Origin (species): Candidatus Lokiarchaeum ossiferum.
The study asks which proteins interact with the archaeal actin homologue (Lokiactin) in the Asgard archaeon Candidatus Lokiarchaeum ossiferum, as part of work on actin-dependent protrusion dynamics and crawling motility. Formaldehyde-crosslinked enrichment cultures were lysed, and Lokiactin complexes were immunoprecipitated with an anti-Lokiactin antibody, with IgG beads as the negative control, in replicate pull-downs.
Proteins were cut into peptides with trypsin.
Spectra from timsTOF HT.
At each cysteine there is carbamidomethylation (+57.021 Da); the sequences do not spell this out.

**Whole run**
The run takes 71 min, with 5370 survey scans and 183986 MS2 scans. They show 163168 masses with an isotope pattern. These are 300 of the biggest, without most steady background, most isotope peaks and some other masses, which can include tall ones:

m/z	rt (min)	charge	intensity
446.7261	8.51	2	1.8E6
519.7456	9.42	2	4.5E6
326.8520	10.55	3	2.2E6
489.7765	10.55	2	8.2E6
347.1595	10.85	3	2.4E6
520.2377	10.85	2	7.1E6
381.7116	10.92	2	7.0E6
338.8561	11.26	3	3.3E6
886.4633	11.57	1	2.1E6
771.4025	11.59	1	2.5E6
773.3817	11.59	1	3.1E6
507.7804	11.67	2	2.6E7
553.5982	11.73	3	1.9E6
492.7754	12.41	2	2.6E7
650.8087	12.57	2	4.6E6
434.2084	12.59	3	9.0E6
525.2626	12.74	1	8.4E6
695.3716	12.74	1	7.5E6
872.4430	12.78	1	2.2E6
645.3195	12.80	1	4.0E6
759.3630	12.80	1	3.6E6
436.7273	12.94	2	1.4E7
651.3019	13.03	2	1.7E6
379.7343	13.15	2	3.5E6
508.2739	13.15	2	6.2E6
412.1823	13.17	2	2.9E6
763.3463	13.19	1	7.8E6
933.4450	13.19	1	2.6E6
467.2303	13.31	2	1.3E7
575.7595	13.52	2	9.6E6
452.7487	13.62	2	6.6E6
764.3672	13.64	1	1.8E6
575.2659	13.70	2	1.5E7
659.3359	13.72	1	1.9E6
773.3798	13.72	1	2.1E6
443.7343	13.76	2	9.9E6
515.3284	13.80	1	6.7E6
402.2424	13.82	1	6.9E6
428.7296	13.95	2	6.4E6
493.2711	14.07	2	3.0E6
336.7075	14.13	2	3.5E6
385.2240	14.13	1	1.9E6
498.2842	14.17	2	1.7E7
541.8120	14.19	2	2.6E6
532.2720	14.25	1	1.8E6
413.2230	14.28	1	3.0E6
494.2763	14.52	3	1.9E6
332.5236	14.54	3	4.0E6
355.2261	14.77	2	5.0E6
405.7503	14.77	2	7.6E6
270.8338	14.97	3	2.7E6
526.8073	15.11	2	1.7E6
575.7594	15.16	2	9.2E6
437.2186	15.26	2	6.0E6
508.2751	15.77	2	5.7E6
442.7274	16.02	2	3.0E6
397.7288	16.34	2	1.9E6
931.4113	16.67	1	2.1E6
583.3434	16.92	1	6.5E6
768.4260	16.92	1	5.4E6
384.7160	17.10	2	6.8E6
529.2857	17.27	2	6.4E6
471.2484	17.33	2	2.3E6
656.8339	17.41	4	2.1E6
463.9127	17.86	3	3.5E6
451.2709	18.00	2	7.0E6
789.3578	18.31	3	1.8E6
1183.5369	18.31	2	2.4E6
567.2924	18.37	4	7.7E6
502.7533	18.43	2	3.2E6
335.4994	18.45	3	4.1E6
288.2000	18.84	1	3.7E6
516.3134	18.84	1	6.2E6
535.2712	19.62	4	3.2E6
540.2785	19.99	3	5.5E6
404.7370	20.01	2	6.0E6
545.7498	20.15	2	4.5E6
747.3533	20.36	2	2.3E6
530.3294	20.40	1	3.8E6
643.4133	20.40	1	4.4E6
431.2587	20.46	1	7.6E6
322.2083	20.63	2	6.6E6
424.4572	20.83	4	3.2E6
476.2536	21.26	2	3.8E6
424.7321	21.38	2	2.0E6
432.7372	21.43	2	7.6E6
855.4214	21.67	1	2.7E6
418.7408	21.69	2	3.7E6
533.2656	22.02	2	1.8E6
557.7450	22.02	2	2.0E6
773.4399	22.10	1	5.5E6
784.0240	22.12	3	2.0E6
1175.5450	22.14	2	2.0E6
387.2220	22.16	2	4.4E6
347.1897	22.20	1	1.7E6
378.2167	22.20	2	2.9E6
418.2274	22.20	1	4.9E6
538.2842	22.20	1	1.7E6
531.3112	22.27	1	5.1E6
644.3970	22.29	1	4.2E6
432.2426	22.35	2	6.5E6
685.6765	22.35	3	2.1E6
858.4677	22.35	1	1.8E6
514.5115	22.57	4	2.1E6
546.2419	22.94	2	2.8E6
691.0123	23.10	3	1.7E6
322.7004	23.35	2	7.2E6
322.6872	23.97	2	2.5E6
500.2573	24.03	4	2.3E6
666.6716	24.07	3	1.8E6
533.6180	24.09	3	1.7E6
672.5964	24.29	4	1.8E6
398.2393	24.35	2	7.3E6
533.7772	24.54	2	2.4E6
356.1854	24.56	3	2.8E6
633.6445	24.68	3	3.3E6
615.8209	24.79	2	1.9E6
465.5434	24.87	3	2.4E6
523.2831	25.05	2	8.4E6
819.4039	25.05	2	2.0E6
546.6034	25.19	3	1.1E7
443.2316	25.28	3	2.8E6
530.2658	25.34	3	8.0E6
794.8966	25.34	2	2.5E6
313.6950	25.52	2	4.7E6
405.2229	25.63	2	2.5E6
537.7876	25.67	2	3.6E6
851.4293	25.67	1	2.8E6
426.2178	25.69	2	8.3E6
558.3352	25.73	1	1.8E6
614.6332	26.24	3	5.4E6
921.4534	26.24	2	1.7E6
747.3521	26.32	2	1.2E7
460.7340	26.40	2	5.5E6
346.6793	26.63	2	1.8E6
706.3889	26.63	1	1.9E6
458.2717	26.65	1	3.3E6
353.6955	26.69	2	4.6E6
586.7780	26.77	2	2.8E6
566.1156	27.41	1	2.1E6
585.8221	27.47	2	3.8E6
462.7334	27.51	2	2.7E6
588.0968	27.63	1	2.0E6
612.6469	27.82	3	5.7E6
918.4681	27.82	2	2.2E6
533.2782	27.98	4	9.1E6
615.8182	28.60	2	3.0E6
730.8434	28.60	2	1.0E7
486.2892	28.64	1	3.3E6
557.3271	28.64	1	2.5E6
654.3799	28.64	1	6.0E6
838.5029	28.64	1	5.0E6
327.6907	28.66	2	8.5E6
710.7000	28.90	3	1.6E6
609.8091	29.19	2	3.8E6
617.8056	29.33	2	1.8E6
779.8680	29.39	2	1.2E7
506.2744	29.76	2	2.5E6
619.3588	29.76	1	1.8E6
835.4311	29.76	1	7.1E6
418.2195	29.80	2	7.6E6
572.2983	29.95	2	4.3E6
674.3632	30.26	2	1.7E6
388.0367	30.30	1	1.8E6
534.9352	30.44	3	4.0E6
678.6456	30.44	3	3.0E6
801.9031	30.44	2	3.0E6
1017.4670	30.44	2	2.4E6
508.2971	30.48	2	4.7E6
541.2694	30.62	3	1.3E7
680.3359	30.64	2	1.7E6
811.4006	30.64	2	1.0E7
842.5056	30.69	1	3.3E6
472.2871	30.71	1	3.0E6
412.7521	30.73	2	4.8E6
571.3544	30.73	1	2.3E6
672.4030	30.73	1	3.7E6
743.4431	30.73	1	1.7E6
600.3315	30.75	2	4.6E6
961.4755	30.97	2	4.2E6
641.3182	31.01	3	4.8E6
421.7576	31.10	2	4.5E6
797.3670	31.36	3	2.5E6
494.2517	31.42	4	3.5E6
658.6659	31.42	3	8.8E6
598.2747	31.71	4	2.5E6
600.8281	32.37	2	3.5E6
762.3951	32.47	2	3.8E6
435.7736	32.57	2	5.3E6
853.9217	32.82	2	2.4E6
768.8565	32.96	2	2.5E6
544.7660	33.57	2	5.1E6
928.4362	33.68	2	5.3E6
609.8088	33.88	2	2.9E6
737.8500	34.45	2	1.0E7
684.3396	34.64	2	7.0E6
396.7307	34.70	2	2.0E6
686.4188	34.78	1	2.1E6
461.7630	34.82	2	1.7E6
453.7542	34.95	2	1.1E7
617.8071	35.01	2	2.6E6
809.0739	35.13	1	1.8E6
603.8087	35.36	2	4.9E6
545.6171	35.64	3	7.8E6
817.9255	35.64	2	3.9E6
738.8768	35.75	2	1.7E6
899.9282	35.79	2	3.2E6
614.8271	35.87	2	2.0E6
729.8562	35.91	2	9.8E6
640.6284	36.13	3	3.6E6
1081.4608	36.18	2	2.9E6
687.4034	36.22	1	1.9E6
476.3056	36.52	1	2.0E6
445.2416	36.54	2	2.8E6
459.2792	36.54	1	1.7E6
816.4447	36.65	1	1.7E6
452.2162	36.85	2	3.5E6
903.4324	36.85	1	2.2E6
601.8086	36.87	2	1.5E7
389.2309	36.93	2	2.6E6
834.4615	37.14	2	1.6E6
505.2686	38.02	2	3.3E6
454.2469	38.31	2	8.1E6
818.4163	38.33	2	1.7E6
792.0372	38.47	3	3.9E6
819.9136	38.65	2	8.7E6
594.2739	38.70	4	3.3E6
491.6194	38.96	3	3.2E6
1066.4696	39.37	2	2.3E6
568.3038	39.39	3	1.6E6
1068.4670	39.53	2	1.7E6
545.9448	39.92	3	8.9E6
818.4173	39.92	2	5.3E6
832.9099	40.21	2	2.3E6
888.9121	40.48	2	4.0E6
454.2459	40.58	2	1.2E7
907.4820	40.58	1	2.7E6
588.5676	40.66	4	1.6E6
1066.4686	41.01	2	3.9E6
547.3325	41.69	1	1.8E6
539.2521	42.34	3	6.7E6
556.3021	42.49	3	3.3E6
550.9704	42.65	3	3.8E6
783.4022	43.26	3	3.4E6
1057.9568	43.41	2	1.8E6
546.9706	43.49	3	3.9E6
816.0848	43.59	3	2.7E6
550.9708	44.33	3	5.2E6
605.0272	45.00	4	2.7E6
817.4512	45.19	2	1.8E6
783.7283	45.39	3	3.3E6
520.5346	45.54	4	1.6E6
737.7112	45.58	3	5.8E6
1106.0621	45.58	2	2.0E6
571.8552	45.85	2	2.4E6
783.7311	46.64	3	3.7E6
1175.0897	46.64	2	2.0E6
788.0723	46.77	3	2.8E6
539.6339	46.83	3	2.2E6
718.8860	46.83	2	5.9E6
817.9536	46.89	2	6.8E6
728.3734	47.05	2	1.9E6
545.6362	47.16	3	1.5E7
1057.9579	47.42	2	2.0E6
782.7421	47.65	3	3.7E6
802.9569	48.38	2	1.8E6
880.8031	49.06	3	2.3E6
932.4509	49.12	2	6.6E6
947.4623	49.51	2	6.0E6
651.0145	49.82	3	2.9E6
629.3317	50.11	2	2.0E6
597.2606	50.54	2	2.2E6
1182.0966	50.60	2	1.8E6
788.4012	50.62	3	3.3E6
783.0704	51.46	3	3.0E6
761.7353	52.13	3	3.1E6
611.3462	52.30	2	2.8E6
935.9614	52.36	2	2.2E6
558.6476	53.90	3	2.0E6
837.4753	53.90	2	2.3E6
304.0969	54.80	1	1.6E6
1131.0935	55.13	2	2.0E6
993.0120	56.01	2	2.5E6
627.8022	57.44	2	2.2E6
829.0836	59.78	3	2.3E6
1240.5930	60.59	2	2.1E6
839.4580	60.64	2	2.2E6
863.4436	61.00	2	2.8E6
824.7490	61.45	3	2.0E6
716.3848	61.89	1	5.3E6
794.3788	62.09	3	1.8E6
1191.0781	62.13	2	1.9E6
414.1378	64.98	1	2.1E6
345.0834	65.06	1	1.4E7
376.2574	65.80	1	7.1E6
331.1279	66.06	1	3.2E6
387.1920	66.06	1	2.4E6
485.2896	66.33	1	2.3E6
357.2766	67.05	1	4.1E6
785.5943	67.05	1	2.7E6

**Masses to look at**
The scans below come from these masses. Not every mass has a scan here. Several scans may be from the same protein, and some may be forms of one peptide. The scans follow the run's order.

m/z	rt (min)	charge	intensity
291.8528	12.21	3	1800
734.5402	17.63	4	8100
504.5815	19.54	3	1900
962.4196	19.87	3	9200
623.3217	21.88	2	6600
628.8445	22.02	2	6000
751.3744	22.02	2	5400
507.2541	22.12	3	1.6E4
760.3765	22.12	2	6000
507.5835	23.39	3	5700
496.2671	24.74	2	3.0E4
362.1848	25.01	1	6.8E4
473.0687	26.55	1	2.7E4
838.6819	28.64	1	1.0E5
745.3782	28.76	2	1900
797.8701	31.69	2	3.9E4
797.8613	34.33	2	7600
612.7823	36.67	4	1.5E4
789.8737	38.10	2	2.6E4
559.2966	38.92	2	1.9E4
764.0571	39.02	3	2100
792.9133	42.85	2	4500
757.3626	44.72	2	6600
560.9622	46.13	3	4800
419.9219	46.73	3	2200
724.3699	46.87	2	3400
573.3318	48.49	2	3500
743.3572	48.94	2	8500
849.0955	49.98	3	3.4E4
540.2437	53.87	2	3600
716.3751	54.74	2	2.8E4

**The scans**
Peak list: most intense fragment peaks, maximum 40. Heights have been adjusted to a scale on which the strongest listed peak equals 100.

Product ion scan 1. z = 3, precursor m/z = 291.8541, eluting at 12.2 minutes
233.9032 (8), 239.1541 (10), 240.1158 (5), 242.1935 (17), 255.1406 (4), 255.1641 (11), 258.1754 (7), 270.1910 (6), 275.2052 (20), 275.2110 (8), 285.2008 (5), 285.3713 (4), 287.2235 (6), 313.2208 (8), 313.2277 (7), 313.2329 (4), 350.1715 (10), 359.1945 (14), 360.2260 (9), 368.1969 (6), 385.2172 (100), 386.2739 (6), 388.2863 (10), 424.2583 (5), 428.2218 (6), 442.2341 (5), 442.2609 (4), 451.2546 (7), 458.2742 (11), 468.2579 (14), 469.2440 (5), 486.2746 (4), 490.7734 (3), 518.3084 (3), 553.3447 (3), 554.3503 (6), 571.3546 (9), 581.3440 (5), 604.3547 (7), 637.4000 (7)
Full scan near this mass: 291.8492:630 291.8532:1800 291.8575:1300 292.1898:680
Fragment ions: 275.2052 y2+, 388.2863 y3+, 604.3547 y5+, 270.1910 b2+, 385.2172 b3+, 486.2746 b4+, 258.1754 y2-NH3+, 368.1969 b3-NH3+, 468.2579 b4-H2O+, 469.2440 b4-NH3+, 581.3440 b5-H2O+, 242.1935 a2+
First choice: RIDTLKK
Estimated confidence: moderate
Protein: GTP-binding protein (NEF87_001487, A0ABY6HS36), if the peptide is right

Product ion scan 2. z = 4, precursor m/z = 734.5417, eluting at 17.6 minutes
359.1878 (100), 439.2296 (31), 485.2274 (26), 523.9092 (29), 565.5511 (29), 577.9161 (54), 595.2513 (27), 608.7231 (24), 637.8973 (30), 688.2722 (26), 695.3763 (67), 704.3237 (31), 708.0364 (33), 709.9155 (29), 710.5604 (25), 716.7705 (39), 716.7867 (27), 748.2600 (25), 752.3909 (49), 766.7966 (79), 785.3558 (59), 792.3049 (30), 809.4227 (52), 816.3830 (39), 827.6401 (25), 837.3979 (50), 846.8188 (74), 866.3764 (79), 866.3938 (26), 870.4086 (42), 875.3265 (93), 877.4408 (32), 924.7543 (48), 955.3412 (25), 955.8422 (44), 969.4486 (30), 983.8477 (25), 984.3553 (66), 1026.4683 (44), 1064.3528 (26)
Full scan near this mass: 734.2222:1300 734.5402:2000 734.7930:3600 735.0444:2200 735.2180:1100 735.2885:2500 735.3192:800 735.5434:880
Fragment ions: 359.1878 y3+, 766.7966 y15++, 846.8188 y16++, 875.3265 y17++, 955.3412 y18++, 983.8477 y19++, 695.3763 b7+, 752.3909 b8+, 809.4227 b9+, 969.4486 b10+, 485.2274 b10++, 1026.4683 b11+, 792.3049 b24+++, 955.8422 y18++ isotope
First choice: KTPEPAAGGCGCGCTGCGTEGGHDSDPDK
Estimated confidence: high
Protein: Thiol:disulfide interchange protein DsbD (NEF87_001335, A0ABY6HNR5)

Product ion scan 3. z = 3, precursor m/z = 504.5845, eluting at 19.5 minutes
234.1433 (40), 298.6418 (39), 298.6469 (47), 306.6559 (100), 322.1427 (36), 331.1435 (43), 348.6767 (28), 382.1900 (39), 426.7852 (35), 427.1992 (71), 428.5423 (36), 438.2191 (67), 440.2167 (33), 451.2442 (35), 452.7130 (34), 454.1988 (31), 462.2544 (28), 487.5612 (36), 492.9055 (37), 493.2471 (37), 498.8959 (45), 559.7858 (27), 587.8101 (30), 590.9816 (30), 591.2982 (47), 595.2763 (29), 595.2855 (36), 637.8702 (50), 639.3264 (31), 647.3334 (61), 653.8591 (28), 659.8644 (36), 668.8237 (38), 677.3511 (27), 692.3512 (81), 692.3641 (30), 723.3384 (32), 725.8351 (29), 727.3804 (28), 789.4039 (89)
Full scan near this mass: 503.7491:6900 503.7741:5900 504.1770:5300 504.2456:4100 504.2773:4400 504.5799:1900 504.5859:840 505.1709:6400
Fragment ions: 234.1433 y2+, 462.2544 y4+, 591.2982 y5+, 692.3512 y6+, 789.4039 y7+, 595.2855 b5+, 723.3384 b6+, 452.7130 b8-NH3++
First choice: LTHENQPTELDSK
Estimated confidence: high
Protein: Zinc-ribbon domain-containing protein (NEF87_003052, A0ABY6HV73)

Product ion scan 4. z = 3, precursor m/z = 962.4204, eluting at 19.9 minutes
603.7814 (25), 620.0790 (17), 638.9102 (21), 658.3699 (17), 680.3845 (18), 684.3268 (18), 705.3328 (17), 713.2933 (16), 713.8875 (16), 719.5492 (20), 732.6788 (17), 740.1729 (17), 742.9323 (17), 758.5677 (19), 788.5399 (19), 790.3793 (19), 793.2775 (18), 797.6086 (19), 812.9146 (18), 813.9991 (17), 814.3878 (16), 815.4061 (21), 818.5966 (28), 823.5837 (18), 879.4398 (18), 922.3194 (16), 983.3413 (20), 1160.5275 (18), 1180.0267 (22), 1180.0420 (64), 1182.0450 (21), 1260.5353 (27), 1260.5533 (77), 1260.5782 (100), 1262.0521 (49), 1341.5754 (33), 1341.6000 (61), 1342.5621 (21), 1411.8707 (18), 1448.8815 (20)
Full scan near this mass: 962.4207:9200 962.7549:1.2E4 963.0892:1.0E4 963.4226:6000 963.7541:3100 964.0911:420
Fragment ions: no assignments
First choice: none found

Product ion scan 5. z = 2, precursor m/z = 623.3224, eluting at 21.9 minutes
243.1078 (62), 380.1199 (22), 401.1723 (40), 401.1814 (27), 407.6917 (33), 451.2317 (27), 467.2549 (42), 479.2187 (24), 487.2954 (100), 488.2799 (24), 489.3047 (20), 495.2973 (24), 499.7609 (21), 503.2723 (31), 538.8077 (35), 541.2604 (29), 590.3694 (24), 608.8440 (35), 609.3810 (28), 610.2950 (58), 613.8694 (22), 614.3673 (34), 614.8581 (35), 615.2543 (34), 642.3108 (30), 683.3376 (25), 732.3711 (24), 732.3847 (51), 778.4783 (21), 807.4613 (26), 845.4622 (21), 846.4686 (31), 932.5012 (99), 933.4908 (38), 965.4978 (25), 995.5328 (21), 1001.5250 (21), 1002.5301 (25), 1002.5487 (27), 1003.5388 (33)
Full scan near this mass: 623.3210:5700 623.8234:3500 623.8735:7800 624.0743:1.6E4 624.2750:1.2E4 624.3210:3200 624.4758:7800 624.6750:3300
Fragment ions: 487.2954 y4+, 732.3847 y6+, 845.4622 y7+, 932.5012 y8+, 1003.5388 y9+, 243.1078 b3+, 401.1814 b5+, 610.2950 b7-H2O+, 541.2604 b11-H2O++
First choice: GNAASINMPSRK
Estimated confidence: high
Protein: SIR2-like domain-containing protein (NEF87_000502, A0ABY6HMV6)

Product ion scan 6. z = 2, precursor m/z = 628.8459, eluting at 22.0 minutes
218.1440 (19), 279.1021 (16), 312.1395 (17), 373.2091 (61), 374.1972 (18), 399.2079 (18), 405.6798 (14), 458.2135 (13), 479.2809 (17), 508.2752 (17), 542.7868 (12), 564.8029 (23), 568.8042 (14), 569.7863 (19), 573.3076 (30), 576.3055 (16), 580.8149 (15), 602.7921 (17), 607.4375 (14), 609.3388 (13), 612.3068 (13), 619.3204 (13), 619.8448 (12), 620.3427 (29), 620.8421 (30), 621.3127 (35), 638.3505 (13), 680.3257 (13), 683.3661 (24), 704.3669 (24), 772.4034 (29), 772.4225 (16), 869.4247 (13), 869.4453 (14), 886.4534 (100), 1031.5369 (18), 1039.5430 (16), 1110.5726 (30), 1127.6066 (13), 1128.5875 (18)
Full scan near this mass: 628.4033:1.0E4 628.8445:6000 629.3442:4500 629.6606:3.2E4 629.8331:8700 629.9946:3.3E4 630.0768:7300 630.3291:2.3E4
Fragment ions: 1031.5369 y9+, 1128.5875 y10+, 564.8029 y10++, 683.3661 b6+, 1039.5430 b9+, 1110.5726 b10+, 619.8448 precursor-H2O++, 620.3427 precursor-NH3++, 620.8421 precursor-NH3++ isotope
First choice: KPTNIELENAK
Estimated confidence: very high
Protein: AFP-like domain-containing protein (NEF87_004337, A0ABY6I0E3)

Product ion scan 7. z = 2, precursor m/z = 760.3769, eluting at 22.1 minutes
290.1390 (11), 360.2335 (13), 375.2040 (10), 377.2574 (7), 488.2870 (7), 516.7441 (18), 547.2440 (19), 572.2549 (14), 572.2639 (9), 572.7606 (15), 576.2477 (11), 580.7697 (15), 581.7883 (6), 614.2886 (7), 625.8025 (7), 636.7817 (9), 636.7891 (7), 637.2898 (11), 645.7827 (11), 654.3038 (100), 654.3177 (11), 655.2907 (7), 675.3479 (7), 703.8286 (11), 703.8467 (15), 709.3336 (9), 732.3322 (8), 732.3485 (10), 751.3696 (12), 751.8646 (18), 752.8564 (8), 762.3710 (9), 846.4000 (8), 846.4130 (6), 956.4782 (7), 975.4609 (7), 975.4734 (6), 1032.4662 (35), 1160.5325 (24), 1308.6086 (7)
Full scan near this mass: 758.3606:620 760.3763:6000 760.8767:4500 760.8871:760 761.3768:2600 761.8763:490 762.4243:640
Fragment ions: 547.2440 y4+, 675.3479 y5+, 846.4000 y7+, 975.4609 y8+, 1032.4662 y9+, 516.7441 y9++, 1160.5325 y10+, 580.7697 y10++, 654.3038 y11++, 703.8286 y12++, 360.2335 b3+, 488.2870 b4+, 572.2549 y10-NH3++, 645.7827 y11-NH3++, 956.4782 b9-NH3+, 751.3696 precursor-H2O++, 751.8646 precursor-NH3++, 375.2040 int. VFQ, 572.7606 y10-NH3++ isotope
First choice: IVFQGENGKQEDR
Estimated confidence: very high
Protein: Thiol:disulfide interchange protein DsbD (NEF87_001335, A0ABY6HNR5)

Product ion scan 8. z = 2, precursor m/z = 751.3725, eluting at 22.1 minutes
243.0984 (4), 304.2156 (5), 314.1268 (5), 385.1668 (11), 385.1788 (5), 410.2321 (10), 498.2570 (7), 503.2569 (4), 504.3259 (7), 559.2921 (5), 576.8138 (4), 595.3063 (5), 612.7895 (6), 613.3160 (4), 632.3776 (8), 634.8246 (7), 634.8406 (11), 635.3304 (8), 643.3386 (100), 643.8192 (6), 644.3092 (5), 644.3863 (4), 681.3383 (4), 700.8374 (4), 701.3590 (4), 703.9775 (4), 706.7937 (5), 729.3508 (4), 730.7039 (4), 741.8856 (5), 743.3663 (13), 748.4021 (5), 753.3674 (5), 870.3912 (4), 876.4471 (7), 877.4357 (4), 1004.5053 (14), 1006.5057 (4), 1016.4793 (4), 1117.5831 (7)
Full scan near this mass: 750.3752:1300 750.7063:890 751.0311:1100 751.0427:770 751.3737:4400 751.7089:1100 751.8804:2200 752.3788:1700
Fragment ions: 632.3776 y5+, 876.4471 y7+, 1004.5053 y8+, 1117.5831 y9+, 559.2921 y9++, 643.3386 y11++, 385.1668 b4+, 498.2570 b5+, 870.3912 b8+, 634.8246 y11-NH3++, 635.3304 y11-NH3++ isotope
First choice: TDPALQEDETVRK
Estimated confidence: high
Protein: GTP-binding protein (NEF87_001487, A0ABY6HS36)

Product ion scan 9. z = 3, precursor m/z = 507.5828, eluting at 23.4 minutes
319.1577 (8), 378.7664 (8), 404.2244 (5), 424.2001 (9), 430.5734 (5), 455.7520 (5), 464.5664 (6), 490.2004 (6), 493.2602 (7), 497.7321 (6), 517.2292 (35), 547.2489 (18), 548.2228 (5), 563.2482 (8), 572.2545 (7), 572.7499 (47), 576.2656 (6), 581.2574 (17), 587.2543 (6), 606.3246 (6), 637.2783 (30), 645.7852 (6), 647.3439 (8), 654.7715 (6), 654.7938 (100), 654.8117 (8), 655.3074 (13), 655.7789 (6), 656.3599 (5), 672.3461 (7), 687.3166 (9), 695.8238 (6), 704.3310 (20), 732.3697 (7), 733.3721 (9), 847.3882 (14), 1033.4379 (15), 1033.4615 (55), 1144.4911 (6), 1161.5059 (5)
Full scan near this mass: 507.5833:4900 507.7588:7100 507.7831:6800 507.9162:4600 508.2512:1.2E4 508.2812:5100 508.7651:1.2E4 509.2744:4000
Relative to scan 7, the neutral mass is about 0.99 Da heavier. Recurring here: scan 7's y4+. Shifted by that mass, divided by the ion's charge: scan 7's y7+ to 847.3882, y9+ to 1033.4615, y9++ to 517.2292, y10+ to 1161.5059, y10++ to 581.2574.
Fragment ions: 547.2489 y4+, 732.3697 y6+, 847.3882 y7+, 424.2001 y7++, 1033.4615 y9+, 517.2292 y9++, 1161.5059 y10+, 581.2574 y10++, 654.7938 y11++, 704.3310 y12++, 1144.4911 y10-NH3+, 572.2545 y10-H2O++, 572.7499 y10-NH3++, 645.7852 y11-H2O++, 695.8238 y12-NH3++
First choice: IVFQGEN[+0.9840]GKQEDR
Estimated confidence: very high
Protein: Thiol:disulfide interchange protein DsbD (NEF87_001335, A0ABY6HNR5)

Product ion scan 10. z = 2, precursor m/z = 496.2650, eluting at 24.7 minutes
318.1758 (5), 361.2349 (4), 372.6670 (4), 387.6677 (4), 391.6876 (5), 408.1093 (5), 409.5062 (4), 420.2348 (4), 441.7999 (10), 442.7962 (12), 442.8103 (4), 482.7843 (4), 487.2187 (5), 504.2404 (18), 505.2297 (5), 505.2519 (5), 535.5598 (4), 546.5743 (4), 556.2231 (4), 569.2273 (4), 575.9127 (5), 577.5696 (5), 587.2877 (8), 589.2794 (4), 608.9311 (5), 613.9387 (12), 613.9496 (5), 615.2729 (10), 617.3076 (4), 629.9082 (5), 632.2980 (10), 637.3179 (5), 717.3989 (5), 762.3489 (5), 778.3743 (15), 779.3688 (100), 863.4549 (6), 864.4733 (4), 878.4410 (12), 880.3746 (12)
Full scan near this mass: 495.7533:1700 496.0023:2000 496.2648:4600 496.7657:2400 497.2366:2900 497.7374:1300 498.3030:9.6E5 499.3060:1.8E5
Against scan 7, the neutral mass is about 528.22 Da lighter. Moved by the same mass: that scan's y7+ to 318.1758 (y3+ here), y9+ to 504.2404 (y5+ here), y10+ to 632.2980 (y6+ here).
Fragment ions: 318.1758 y3+, 504.2404 y5+, 632.2980 y6+, 779.3688 y7+, 878.4410 y8+, 487.2187 y5-NH3+, 615.2729 y6-NH3+, 762.3489 y7-NH3+
First choice: IVFQGENGK
Estimated confidence: very high
Protein: Thiol:disulfide interchange protein DsbD (NEF87_001335, A0ABY6HNR5)

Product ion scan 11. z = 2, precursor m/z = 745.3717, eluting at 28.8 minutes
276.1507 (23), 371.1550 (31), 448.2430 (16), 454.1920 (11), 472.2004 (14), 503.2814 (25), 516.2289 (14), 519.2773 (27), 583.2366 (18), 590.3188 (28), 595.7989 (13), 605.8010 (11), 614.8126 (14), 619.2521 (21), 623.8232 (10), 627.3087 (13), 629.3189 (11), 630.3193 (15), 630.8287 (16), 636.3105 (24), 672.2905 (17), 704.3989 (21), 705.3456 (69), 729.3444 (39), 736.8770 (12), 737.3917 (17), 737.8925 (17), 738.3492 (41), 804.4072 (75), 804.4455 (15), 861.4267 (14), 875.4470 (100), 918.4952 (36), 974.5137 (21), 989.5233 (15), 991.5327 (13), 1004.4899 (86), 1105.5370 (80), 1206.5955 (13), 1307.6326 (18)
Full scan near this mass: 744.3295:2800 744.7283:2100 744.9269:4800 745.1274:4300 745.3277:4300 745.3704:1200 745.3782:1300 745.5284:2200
Fragment ions: 276.1507 y2+, 861.4267 y7+, 974.5137 y8+, 595.7989 y10++, 516.2289 b5+, 629.3189 b6+
First choice: GIESEIQKEEAEK
Estimated confidence: high
Protein: Tetratricopeptide repeat protein (NEF87_003964, A0ABY6HVZ0)

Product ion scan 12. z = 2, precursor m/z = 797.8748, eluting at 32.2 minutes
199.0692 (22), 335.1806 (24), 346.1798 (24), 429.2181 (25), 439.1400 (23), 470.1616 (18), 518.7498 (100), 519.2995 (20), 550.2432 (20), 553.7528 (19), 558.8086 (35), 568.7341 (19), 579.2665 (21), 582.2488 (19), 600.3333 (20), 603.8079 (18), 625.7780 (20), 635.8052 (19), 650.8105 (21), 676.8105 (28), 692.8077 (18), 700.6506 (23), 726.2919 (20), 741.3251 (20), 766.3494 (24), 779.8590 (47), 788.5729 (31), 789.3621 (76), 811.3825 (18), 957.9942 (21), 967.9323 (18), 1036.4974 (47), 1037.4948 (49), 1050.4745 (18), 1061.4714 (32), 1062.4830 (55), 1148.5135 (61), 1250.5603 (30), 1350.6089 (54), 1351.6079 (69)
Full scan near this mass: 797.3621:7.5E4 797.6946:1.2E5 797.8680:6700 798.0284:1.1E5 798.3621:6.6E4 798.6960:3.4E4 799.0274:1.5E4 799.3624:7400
Fragment ions: 811.3825 y7+, 1061.4714 y9+, 1148.5135 y10+, 1350.6089 y12+, 741.3251 y13++, 346.1798 b3+, 429.2181 b4-H2O+, 766.3494 b7-H2O+, 789.3621 precursor-NH3++, 1351.6079 y12+ isotope
First choice: IMTTSSYDM[+15.9949]TLTSK
Estimated confidence: high
Protein: Uncharacterized protein (NEF87_002307, A0ABY6HR84)

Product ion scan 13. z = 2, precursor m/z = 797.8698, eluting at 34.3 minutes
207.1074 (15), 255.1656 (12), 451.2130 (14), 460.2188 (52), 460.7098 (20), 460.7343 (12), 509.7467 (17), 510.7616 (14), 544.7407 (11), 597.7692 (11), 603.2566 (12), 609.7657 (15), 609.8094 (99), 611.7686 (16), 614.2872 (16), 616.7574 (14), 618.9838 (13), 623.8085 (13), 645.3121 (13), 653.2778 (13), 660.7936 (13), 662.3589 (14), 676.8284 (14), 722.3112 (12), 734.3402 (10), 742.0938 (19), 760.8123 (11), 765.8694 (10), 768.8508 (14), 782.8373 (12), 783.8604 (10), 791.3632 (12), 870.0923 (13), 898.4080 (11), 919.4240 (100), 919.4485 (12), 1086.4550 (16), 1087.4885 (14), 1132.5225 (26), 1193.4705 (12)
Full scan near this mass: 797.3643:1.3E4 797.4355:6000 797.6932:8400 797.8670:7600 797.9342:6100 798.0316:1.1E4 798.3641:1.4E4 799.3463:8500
Fragment ions: 1132.5225 y10+, 662.3589 y6-H2O+, 765.8694 precursor-CH4SO++
First choice: IM[+15.9949]TTSSYDMTLTSK
Estimated confidence: low
Protein: Uncharacterized protein (NEF87_002307, A0ABY6HR84), if the peptide is right

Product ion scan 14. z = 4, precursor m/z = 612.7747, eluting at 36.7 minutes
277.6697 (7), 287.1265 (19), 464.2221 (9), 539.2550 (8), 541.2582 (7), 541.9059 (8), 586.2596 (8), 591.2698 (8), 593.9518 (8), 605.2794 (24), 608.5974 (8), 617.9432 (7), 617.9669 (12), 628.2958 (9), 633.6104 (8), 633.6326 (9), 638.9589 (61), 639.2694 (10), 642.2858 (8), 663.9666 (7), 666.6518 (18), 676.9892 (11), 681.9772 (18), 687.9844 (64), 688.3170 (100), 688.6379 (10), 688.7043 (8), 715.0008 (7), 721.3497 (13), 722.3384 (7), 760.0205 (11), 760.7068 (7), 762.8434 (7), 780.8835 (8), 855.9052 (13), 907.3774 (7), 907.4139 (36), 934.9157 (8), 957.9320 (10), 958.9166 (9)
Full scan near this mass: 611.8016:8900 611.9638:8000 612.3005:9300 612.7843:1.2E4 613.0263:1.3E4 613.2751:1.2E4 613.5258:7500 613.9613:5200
Fragment ions: no assignments
First choice: unidentified

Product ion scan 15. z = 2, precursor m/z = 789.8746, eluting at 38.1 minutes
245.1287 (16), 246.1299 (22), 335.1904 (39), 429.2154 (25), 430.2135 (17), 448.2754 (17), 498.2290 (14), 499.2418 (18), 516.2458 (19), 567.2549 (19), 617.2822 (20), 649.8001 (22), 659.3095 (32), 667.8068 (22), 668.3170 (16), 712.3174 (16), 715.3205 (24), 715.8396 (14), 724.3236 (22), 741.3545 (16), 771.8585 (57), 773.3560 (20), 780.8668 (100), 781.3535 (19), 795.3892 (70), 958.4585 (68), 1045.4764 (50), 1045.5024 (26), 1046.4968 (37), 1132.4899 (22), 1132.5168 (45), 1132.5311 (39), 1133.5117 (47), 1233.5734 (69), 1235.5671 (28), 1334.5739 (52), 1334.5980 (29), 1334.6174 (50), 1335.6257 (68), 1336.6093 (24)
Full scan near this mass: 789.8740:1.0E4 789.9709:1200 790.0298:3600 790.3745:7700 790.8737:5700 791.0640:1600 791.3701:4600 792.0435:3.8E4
Compared with scan 12, this peptide measures about 16.00 Da lighter. Shifted by that mass: that scan's y7+ to 795.3892, y9+ to 1045.4764, y10+ to 1132.5168, y12+ to 1334.6174.
Fragment ions: 335.1904 y3+, 448.2754 y4+, 795.3892 y7+, 958.4585 y8+, 1045.4764 y9+, 1132.5168 y10+, 1233.5734 y11+, 617.2822 y11++, 1334.6174 y12+, 667.8068 y12++, 245.1287 b2+, 659.3095 y12-NH3++, 724.3236 y13-H2O++, 429.2154 b4-H2O+, 516.2458 b5-H2O+, 780.8668 precursor-H2O++, 781.3535 precursor-NH3++, 1133.5117 y10+ isotope, 1335.6257 y12+ isotope
First choice: IMTTSSYDMTLTSK
Estimated confidence: very high
Protein: Uncharacterized protein (NEF87_002307, A0ABY6HR84)

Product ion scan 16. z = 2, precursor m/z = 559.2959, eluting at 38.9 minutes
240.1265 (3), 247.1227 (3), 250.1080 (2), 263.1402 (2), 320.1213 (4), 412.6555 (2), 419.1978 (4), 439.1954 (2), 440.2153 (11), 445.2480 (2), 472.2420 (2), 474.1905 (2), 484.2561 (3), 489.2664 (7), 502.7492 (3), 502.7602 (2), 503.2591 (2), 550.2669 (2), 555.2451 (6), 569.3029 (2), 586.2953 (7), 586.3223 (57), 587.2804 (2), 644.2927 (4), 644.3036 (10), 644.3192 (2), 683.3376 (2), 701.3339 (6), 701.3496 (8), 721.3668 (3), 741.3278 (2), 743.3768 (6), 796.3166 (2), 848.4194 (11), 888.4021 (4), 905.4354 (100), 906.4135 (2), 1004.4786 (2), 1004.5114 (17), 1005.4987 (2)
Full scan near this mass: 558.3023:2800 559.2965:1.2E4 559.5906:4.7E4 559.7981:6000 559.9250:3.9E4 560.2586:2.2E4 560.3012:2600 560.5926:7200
Fragment ions: 489.2664 y4+, 586.3223 y5+, 701.3496 y6+, 848.4194 y7+, 905.4354 y8+, 1004.5114 y9+, 502.7602 y9++, 743.3768 b7+, 472.2420 y4-NH3+, 683.3376 y6-H2O+, 419.1978 int. VGFD, 440.2153 int. DPNI, 503.2591 y9++ isotope
First choice: IVGFDPNIDK
Estimated confidence: very high
Protein: Thiol:disulfide interchange protein DsbD (NEF87_001335, A0ABY6HNR5)

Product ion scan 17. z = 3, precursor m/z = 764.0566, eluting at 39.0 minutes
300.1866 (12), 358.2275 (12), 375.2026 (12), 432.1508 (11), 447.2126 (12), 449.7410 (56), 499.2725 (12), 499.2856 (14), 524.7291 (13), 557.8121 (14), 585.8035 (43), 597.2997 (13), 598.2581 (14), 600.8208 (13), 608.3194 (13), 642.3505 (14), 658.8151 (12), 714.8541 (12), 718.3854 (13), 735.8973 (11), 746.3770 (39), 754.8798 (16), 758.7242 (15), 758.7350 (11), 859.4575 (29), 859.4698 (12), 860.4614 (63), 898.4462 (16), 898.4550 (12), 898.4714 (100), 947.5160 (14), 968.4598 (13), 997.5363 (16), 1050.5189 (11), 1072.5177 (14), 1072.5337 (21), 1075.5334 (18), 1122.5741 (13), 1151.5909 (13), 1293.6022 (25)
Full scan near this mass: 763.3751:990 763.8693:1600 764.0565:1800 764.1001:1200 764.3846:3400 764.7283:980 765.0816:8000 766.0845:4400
Fragment ions: 447.2126 y4+, 898.4714 y8+, 449.7410 y8++, 997.5363 y9+, 499.2725 y9++, 746.3770 b6+, 859.4698 b7+, 1293.6022 b11+, 1072.5177 b19++, 1151.5909 y11-H2O+, 718.3854 a6+
First choice: RVTPEYIFDGDVPTRPNGEK
Estimated confidence: high
Protein: TIGR04076 family protein (NEF87_003156, A0ABY6HTM7)

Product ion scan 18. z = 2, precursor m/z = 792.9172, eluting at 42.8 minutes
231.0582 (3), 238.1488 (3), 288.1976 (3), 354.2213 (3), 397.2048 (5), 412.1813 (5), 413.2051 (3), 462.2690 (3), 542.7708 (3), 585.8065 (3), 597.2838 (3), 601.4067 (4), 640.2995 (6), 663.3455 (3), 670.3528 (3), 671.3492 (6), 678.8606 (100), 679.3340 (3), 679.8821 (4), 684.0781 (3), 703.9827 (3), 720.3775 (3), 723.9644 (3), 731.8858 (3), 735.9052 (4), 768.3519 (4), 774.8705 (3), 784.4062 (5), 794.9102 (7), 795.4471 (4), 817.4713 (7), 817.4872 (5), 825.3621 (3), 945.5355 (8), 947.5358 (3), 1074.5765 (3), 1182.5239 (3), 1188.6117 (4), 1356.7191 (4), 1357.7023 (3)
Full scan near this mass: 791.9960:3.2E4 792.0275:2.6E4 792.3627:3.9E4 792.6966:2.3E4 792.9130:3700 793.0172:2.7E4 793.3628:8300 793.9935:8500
Fragment ions: 288.1976 y2+, 601.4067 y5+, 817.4713 y7+, 945.5355 y8+, 1074.5765 y9+, 1188.6117 y10+, 1356.7191 y12+, 678.8606 y12++, 397.2048 b4+, 640.2995 b6+, 768.3519 b7+, 585.8065 y10-H2O++, 670.3528 y12-NH3++, 784.4062 precursor-NH3++, 412.1813 int. PANE
First choice: DLPANEQSESLILR
Estimated confidence: very high
Protein: Tetratricopeptide repeat protein (NEF87_003964, A0ABY6HVZ0)

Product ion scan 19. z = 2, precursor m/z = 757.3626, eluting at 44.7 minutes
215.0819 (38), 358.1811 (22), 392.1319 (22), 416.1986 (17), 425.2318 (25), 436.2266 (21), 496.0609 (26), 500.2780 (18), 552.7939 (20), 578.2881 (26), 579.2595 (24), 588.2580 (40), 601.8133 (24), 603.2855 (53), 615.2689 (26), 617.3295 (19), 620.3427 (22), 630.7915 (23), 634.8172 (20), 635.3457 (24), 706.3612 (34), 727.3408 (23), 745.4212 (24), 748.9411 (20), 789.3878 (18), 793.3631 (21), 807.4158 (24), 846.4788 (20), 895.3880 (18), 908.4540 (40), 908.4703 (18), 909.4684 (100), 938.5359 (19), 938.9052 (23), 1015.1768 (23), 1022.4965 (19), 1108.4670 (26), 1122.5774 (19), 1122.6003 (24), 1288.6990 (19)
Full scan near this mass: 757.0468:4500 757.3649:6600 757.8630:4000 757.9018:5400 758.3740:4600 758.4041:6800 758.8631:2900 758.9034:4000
Fragment ions: 436.2266 y3+, 706.3612 y6+, 807.4158 y7+, 908.4540 y8+, 1122.6003 y10+, 392.1319 b3+, 789.3878 y7-H2O+, 552.7939 y10-H2O++, 588.2580 b5-H2O+
First choice: EMMTITTAAQNFR
Estimated confidence: high
Protein: SIR2-like domain-containing protein (NEF87_000502, A0ABY6HMV6)

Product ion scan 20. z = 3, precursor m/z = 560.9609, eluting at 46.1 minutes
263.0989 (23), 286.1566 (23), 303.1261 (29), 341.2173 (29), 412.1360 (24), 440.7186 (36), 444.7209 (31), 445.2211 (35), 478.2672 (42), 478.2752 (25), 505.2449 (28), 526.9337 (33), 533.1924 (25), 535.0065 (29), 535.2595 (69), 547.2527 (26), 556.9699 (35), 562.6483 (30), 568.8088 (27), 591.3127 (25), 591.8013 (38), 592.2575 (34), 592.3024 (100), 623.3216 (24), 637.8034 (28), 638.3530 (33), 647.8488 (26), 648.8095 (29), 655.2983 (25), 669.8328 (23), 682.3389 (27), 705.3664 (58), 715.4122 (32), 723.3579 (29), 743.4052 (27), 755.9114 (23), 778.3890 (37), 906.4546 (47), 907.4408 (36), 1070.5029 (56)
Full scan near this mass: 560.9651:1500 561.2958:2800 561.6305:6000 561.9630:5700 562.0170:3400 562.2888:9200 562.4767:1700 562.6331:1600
Fragment ions: 478.2672 y4+, 778.3890 y6+, 906.4546 y7+, 535.2595 y8++, 591.8013 y9++, 705.3664 y11++, 341.2173 int. LNI
First choice: SALNILYQYHPAYK
Estimated confidence: high
Protein: SIR2-like domain-containing protein (NEF87_000502, A0ABY6HMV6)

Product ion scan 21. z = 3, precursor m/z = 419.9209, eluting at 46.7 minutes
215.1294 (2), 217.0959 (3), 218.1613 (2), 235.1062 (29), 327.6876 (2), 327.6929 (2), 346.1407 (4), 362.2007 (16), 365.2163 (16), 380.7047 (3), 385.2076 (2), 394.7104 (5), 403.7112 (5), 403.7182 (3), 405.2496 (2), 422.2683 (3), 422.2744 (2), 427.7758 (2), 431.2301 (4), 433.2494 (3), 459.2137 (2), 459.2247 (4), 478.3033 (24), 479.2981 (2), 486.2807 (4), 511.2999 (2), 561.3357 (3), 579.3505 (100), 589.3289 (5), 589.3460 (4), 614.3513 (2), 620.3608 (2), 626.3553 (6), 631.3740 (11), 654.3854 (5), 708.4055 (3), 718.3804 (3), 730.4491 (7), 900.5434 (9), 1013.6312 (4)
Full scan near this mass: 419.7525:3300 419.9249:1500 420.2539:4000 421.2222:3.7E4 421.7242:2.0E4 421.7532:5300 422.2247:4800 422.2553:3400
Fragment ions: 631.3740 y5+, 730.4491 y6+, 422.2683 y7++, 900.5434 y8+, 1013.6312 y9+, 614.3513 y5-NH3+
First choice: MILGLVDQLKK
Estimated confidence: high
Protein: Thiol:disulfide interchange protein DsbD (NEF87_001335, A0ABY6HNR5)

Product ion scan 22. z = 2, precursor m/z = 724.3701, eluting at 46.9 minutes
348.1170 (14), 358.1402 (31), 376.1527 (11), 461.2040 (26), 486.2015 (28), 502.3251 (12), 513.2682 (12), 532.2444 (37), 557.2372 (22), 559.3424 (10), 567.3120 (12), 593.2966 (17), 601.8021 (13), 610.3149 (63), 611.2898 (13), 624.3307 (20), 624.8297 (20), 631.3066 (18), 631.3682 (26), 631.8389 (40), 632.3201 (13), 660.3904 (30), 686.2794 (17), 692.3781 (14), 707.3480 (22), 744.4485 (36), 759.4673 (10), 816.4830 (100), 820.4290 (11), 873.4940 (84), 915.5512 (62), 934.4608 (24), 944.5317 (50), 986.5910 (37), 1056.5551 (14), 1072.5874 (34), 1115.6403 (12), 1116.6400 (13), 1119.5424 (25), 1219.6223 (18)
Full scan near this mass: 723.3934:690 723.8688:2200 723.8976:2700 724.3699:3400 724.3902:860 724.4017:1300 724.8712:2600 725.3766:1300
Fragment ions: 502.3251 y4+, 631.3682 y5+, 744.4485 y6+, 873.4940 y7+, 944.5317 y8+, 1072.5874 y9+, 1219.6223 y10+, 610.3149 y10++, 376.1527 b3+, 601.8021 y10-NH3++, 358.1402 b3-H2O+, 486.2015 b4-H2O+, 557.2372 b5-H2O+, 686.2794 b6-H2O+
First choice: EVM[+15.9949]QAELEELIK
Estimated confidence: very high
Protein: Thiol:disulfide interchange protein DsbD (NEF87_001335, A0ABY6HNR5)

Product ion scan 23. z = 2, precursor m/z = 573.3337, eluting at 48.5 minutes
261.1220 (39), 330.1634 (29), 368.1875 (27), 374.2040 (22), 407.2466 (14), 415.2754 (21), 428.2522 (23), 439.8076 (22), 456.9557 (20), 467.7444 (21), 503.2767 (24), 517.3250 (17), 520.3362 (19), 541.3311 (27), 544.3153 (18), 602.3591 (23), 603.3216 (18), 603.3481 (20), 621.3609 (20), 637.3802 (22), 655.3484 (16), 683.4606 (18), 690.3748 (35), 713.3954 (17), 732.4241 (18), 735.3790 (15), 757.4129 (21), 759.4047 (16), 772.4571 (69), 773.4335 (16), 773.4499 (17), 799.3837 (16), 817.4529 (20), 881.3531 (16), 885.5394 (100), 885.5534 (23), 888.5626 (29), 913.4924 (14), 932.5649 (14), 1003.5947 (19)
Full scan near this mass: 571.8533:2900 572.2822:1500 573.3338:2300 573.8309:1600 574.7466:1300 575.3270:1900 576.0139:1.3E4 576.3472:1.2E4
Fragment ions: 503.2767 y4+, 602.3591 y5+, 772.4571 y7+, 885.5394 y8+, 261.1220 b2+, 374.2040 b3+, 544.3153 b5+, 541.3311 precursor-CH4SO++
First choice: M[+15.9949]ILGLVDQLK
Estimated confidence: high
Protein: Thiol:disulfide interchange protein DsbD (NEF87_001335, A0ABY6HNR5)

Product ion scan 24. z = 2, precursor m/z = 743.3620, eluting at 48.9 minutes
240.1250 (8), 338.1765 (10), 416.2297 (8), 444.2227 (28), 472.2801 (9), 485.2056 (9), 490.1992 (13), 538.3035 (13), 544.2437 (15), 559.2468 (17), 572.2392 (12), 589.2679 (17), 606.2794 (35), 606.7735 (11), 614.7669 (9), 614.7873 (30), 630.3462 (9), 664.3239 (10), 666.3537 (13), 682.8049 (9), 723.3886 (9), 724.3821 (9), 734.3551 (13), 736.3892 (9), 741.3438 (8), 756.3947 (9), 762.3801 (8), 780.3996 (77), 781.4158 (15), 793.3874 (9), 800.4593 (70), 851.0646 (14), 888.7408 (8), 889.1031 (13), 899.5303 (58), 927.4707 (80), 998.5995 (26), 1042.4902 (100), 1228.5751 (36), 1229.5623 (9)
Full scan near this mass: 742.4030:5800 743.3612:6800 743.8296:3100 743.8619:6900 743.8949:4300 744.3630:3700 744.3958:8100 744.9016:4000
Fragment ions: 338.1765 y2+, 538.3035 y4+, 666.3537 y5+, 723.3886 y6+, 780.3996 y7+, 927.4707 y8+, 1042.4902 y9+, 1228.5751 y10+, 614.7873 y10++, 664.3239 y11++, 444.2227 b4+, 559.2468 b5+, 762.3801 y7-H2O+, 606.2794 y10-NH3++, 416.2297 a4+, 734.3551 precursor-H2O++
First choice: GTVWDFGGQSIYR
Estimated confidence: very high
Protein: GTP-binding protein (NEF87_001487, A0ABY6HS36)

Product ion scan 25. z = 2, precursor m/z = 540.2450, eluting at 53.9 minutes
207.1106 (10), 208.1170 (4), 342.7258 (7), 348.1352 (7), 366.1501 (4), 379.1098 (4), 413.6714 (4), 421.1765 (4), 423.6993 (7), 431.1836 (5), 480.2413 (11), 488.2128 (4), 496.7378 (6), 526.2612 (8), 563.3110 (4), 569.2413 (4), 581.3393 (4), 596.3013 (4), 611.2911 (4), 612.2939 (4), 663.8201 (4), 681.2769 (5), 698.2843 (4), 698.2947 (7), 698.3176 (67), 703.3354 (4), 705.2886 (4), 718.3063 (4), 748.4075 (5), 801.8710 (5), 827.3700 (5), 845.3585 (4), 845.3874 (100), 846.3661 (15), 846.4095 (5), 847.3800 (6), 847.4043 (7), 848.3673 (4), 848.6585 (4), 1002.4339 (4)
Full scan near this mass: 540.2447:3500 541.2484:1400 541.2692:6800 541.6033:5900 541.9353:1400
Fragment ions: 480.2413 y4+, 611.2911 y5+, 698.3176 y6+, 845.3874 y7+, 496.7378 y8++, 827.3700 y7-H2O+, 488.2128 y8-NH3++, 207.1106 a2+, 348.1352 int. FSM-H2O, 366.1501 int. FSM
First choice: SFFSMFGEK
Estimated confidence: very high
Protein: GTP-binding protein (NEF87_001487, A0ABY6HS36)

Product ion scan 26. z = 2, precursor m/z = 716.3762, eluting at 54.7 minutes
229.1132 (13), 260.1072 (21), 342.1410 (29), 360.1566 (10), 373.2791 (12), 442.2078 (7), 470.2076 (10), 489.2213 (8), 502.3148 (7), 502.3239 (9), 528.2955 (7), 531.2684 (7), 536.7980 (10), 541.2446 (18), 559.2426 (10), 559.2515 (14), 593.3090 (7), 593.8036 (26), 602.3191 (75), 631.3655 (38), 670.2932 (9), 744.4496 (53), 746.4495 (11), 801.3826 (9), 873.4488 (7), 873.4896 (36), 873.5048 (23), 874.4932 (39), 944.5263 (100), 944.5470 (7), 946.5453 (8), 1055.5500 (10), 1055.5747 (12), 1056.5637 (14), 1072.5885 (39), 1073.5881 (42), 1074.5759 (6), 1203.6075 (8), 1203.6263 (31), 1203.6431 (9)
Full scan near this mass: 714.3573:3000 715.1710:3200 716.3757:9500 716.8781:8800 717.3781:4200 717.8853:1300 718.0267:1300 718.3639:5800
Compared with scan 22, this peptide measures about 15.99 Da lighter. Shared peaks include that scan's y4+, y5+, y6+, y7+, y8+ and y9+. Moved by the same mass, divided by the ion's charge: scan 22's b3+ to 360.1566, y10+ to 1203.6263, y10++ to 602.3191.
Fragment ions: 373.2791 y3+, 502.3239 y4+, 631.3655 y5+, 744.4496 y6+, 873.4896 y7+, 944.5263 y8+, 1072.5885 y9+, 536.7980 y9++, 1203.6263 y10+, 602.3191 y10++, 360.1566 b3+, 559.2515 b5+, 801.3826 b7+, 1055.5500 y9-NH3+, 593.3090 y10-H2O++, 593.8036 y10-NH3++, 470.2076 b4-H2O+, 541.2446 b5-H2O+, 670.2932 b6-H2O+, 260.1072 int. MQ, 874.4932 y7+ isotope, 1073.5881 y9+ isotope
First choice: EVMQAELEELIK
Estimated confidence: very high
Protein: Thiol:disulfide interchange protein DsbD (NEF87_001335, A0ABY6HNR5)

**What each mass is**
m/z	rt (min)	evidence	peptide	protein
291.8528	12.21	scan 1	RIDTLKK (uncertain)	GTP-binding protein (A0ABY6HS36), if the peptide is right
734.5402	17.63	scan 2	KTPEPAAGGCGCGCTGCGTEGGHDSDPDK	Thiol:disulfide interchange protein DsbD (A0ABY6HNR5)
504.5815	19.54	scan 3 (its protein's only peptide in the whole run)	LTHENQPTELDSK	Zinc-ribbon domain-containing protein (A0ABY6HV73) (rests on one peptide)
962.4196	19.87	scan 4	unknown	-
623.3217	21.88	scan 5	GNAASINMPSRK	SIR2-like domain-containing protein (A0ABY6HMV6)
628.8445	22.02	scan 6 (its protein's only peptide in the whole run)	KPTNIELENAK	AFP-like domain-containing protein (A0ABY6I0E3) (rests on one peptide)
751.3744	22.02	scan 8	TDPALQEDETVRK	GTP-binding protein (A0ABY6HS36)
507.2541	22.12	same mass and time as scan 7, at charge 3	IVFQGENGKQEDR	Thiol:disulfide interchange protein DsbD (A0ABY6HNR5)
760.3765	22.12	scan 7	IVFQGENGKQEDR	Thiol:disulfide interchange protein DsbD (A0ABY6HNR5)
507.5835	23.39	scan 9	IVFQGEN[+0.9840]GKQEDR	Thiol:disulfide interchange protein DsbD (A0ABY6HNR5)
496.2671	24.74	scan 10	IVFQGENGK	Thiol:disulfide interchange protein DsbD (A0ABY6HNR5)
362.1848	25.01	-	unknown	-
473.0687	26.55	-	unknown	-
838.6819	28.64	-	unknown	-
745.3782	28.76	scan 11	GIESEIQKEEAEK	Tetratricopeptide repeat protein (A0ABY6HVZ0)
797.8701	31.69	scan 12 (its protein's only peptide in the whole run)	IMTTSSYDM[+15.9949]TLTSK	Uncharacterized protein (A0ABY6HR84) (rests on one peptide)
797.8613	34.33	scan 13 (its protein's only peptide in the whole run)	IM[+15.9949]TTSSYDMTLTSK (uncertain)	Uncharacterized protein (A0ABY6HR84), if the peptide is right (rests on one peptide)
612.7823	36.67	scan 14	unknown	-
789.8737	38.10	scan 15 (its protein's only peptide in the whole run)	IMTTSSYDMTLTSK	Uncharacterized protein (A0ABY6HR84) (rests on one peptide)
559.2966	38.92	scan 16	IVGFDPNIDK	Thiol:disulfide interchange protein DsbD (A0ABY6HNR5)
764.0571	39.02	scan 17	RVTPEYIFDGDVPTRPNGEK	TIGR04076 family protein (A0ABY6HTM7)
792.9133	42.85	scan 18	DLPANEQSESLILR	Tetratricopeptide repeat protein (A0ABY6HVZ0)
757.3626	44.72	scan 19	EMMTITTAAQNFR	SIR2-like domain-containing protein (A0ABY6HMV6)
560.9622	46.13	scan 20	SALNILYQYHPAYK	SIR2-like domain-containing protein (A0ABY6HMV6)
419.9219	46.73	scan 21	MILGLVDQLKK	Thiol:disulfide interchange protein DsbD (A0ABY6HNR5)
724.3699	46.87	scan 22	EVM[+15.9949]QAELEELIK	Thiol:disulfide interchange protein DsbD (A0ABY6HNR5)
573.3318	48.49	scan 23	M[+15.9949]ILGLVDQLK	Thiol:disulfide interchange protein DsbD (A0ABY6HNR5)
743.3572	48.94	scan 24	GTVWDFGGQSIYR	GTP-binding protein (A0ABY6HS36)
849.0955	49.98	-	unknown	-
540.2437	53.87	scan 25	SFFSMFGEK	GTP-binding protein (A0ABY6HS36)
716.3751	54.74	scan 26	EVMQAELEELIK	Thiol:disulfide interchange protein DsbD (A0ABY6HNR5)

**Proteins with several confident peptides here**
- Scans 2, 7, 9, 10, 16, 21, 22, 23 and 26: 7 peptides of Thiol:disulfide interchange protein DsbD (NEF87_001335, A0ABY6HNR5). These scans cover residues 4-15 and 87-148 of its 152 residues.
- Scans 5, 19 and 20: 3 peptides of SIR2-like domain-containing protein (NEF87_000502, A0ABY6HMV6). These scans cover residues 534-546 and 814-839 of its 863 residues.
- Scans 8, 24 and 25: 3 peptides of GTP-binding protein (NEF87_001487, A0ABY6HS36). These scans cover residues 45-66 and 125-137 of its 305 residues. Scan 1 may belong here too.
- Scans 11 and 18: 2 peptides of Tetratricopeptide repeat protein (NEF87_003964, A0ABY6HVZ0). These scans cover residues 457-470 and 604-616 of its 625 residues.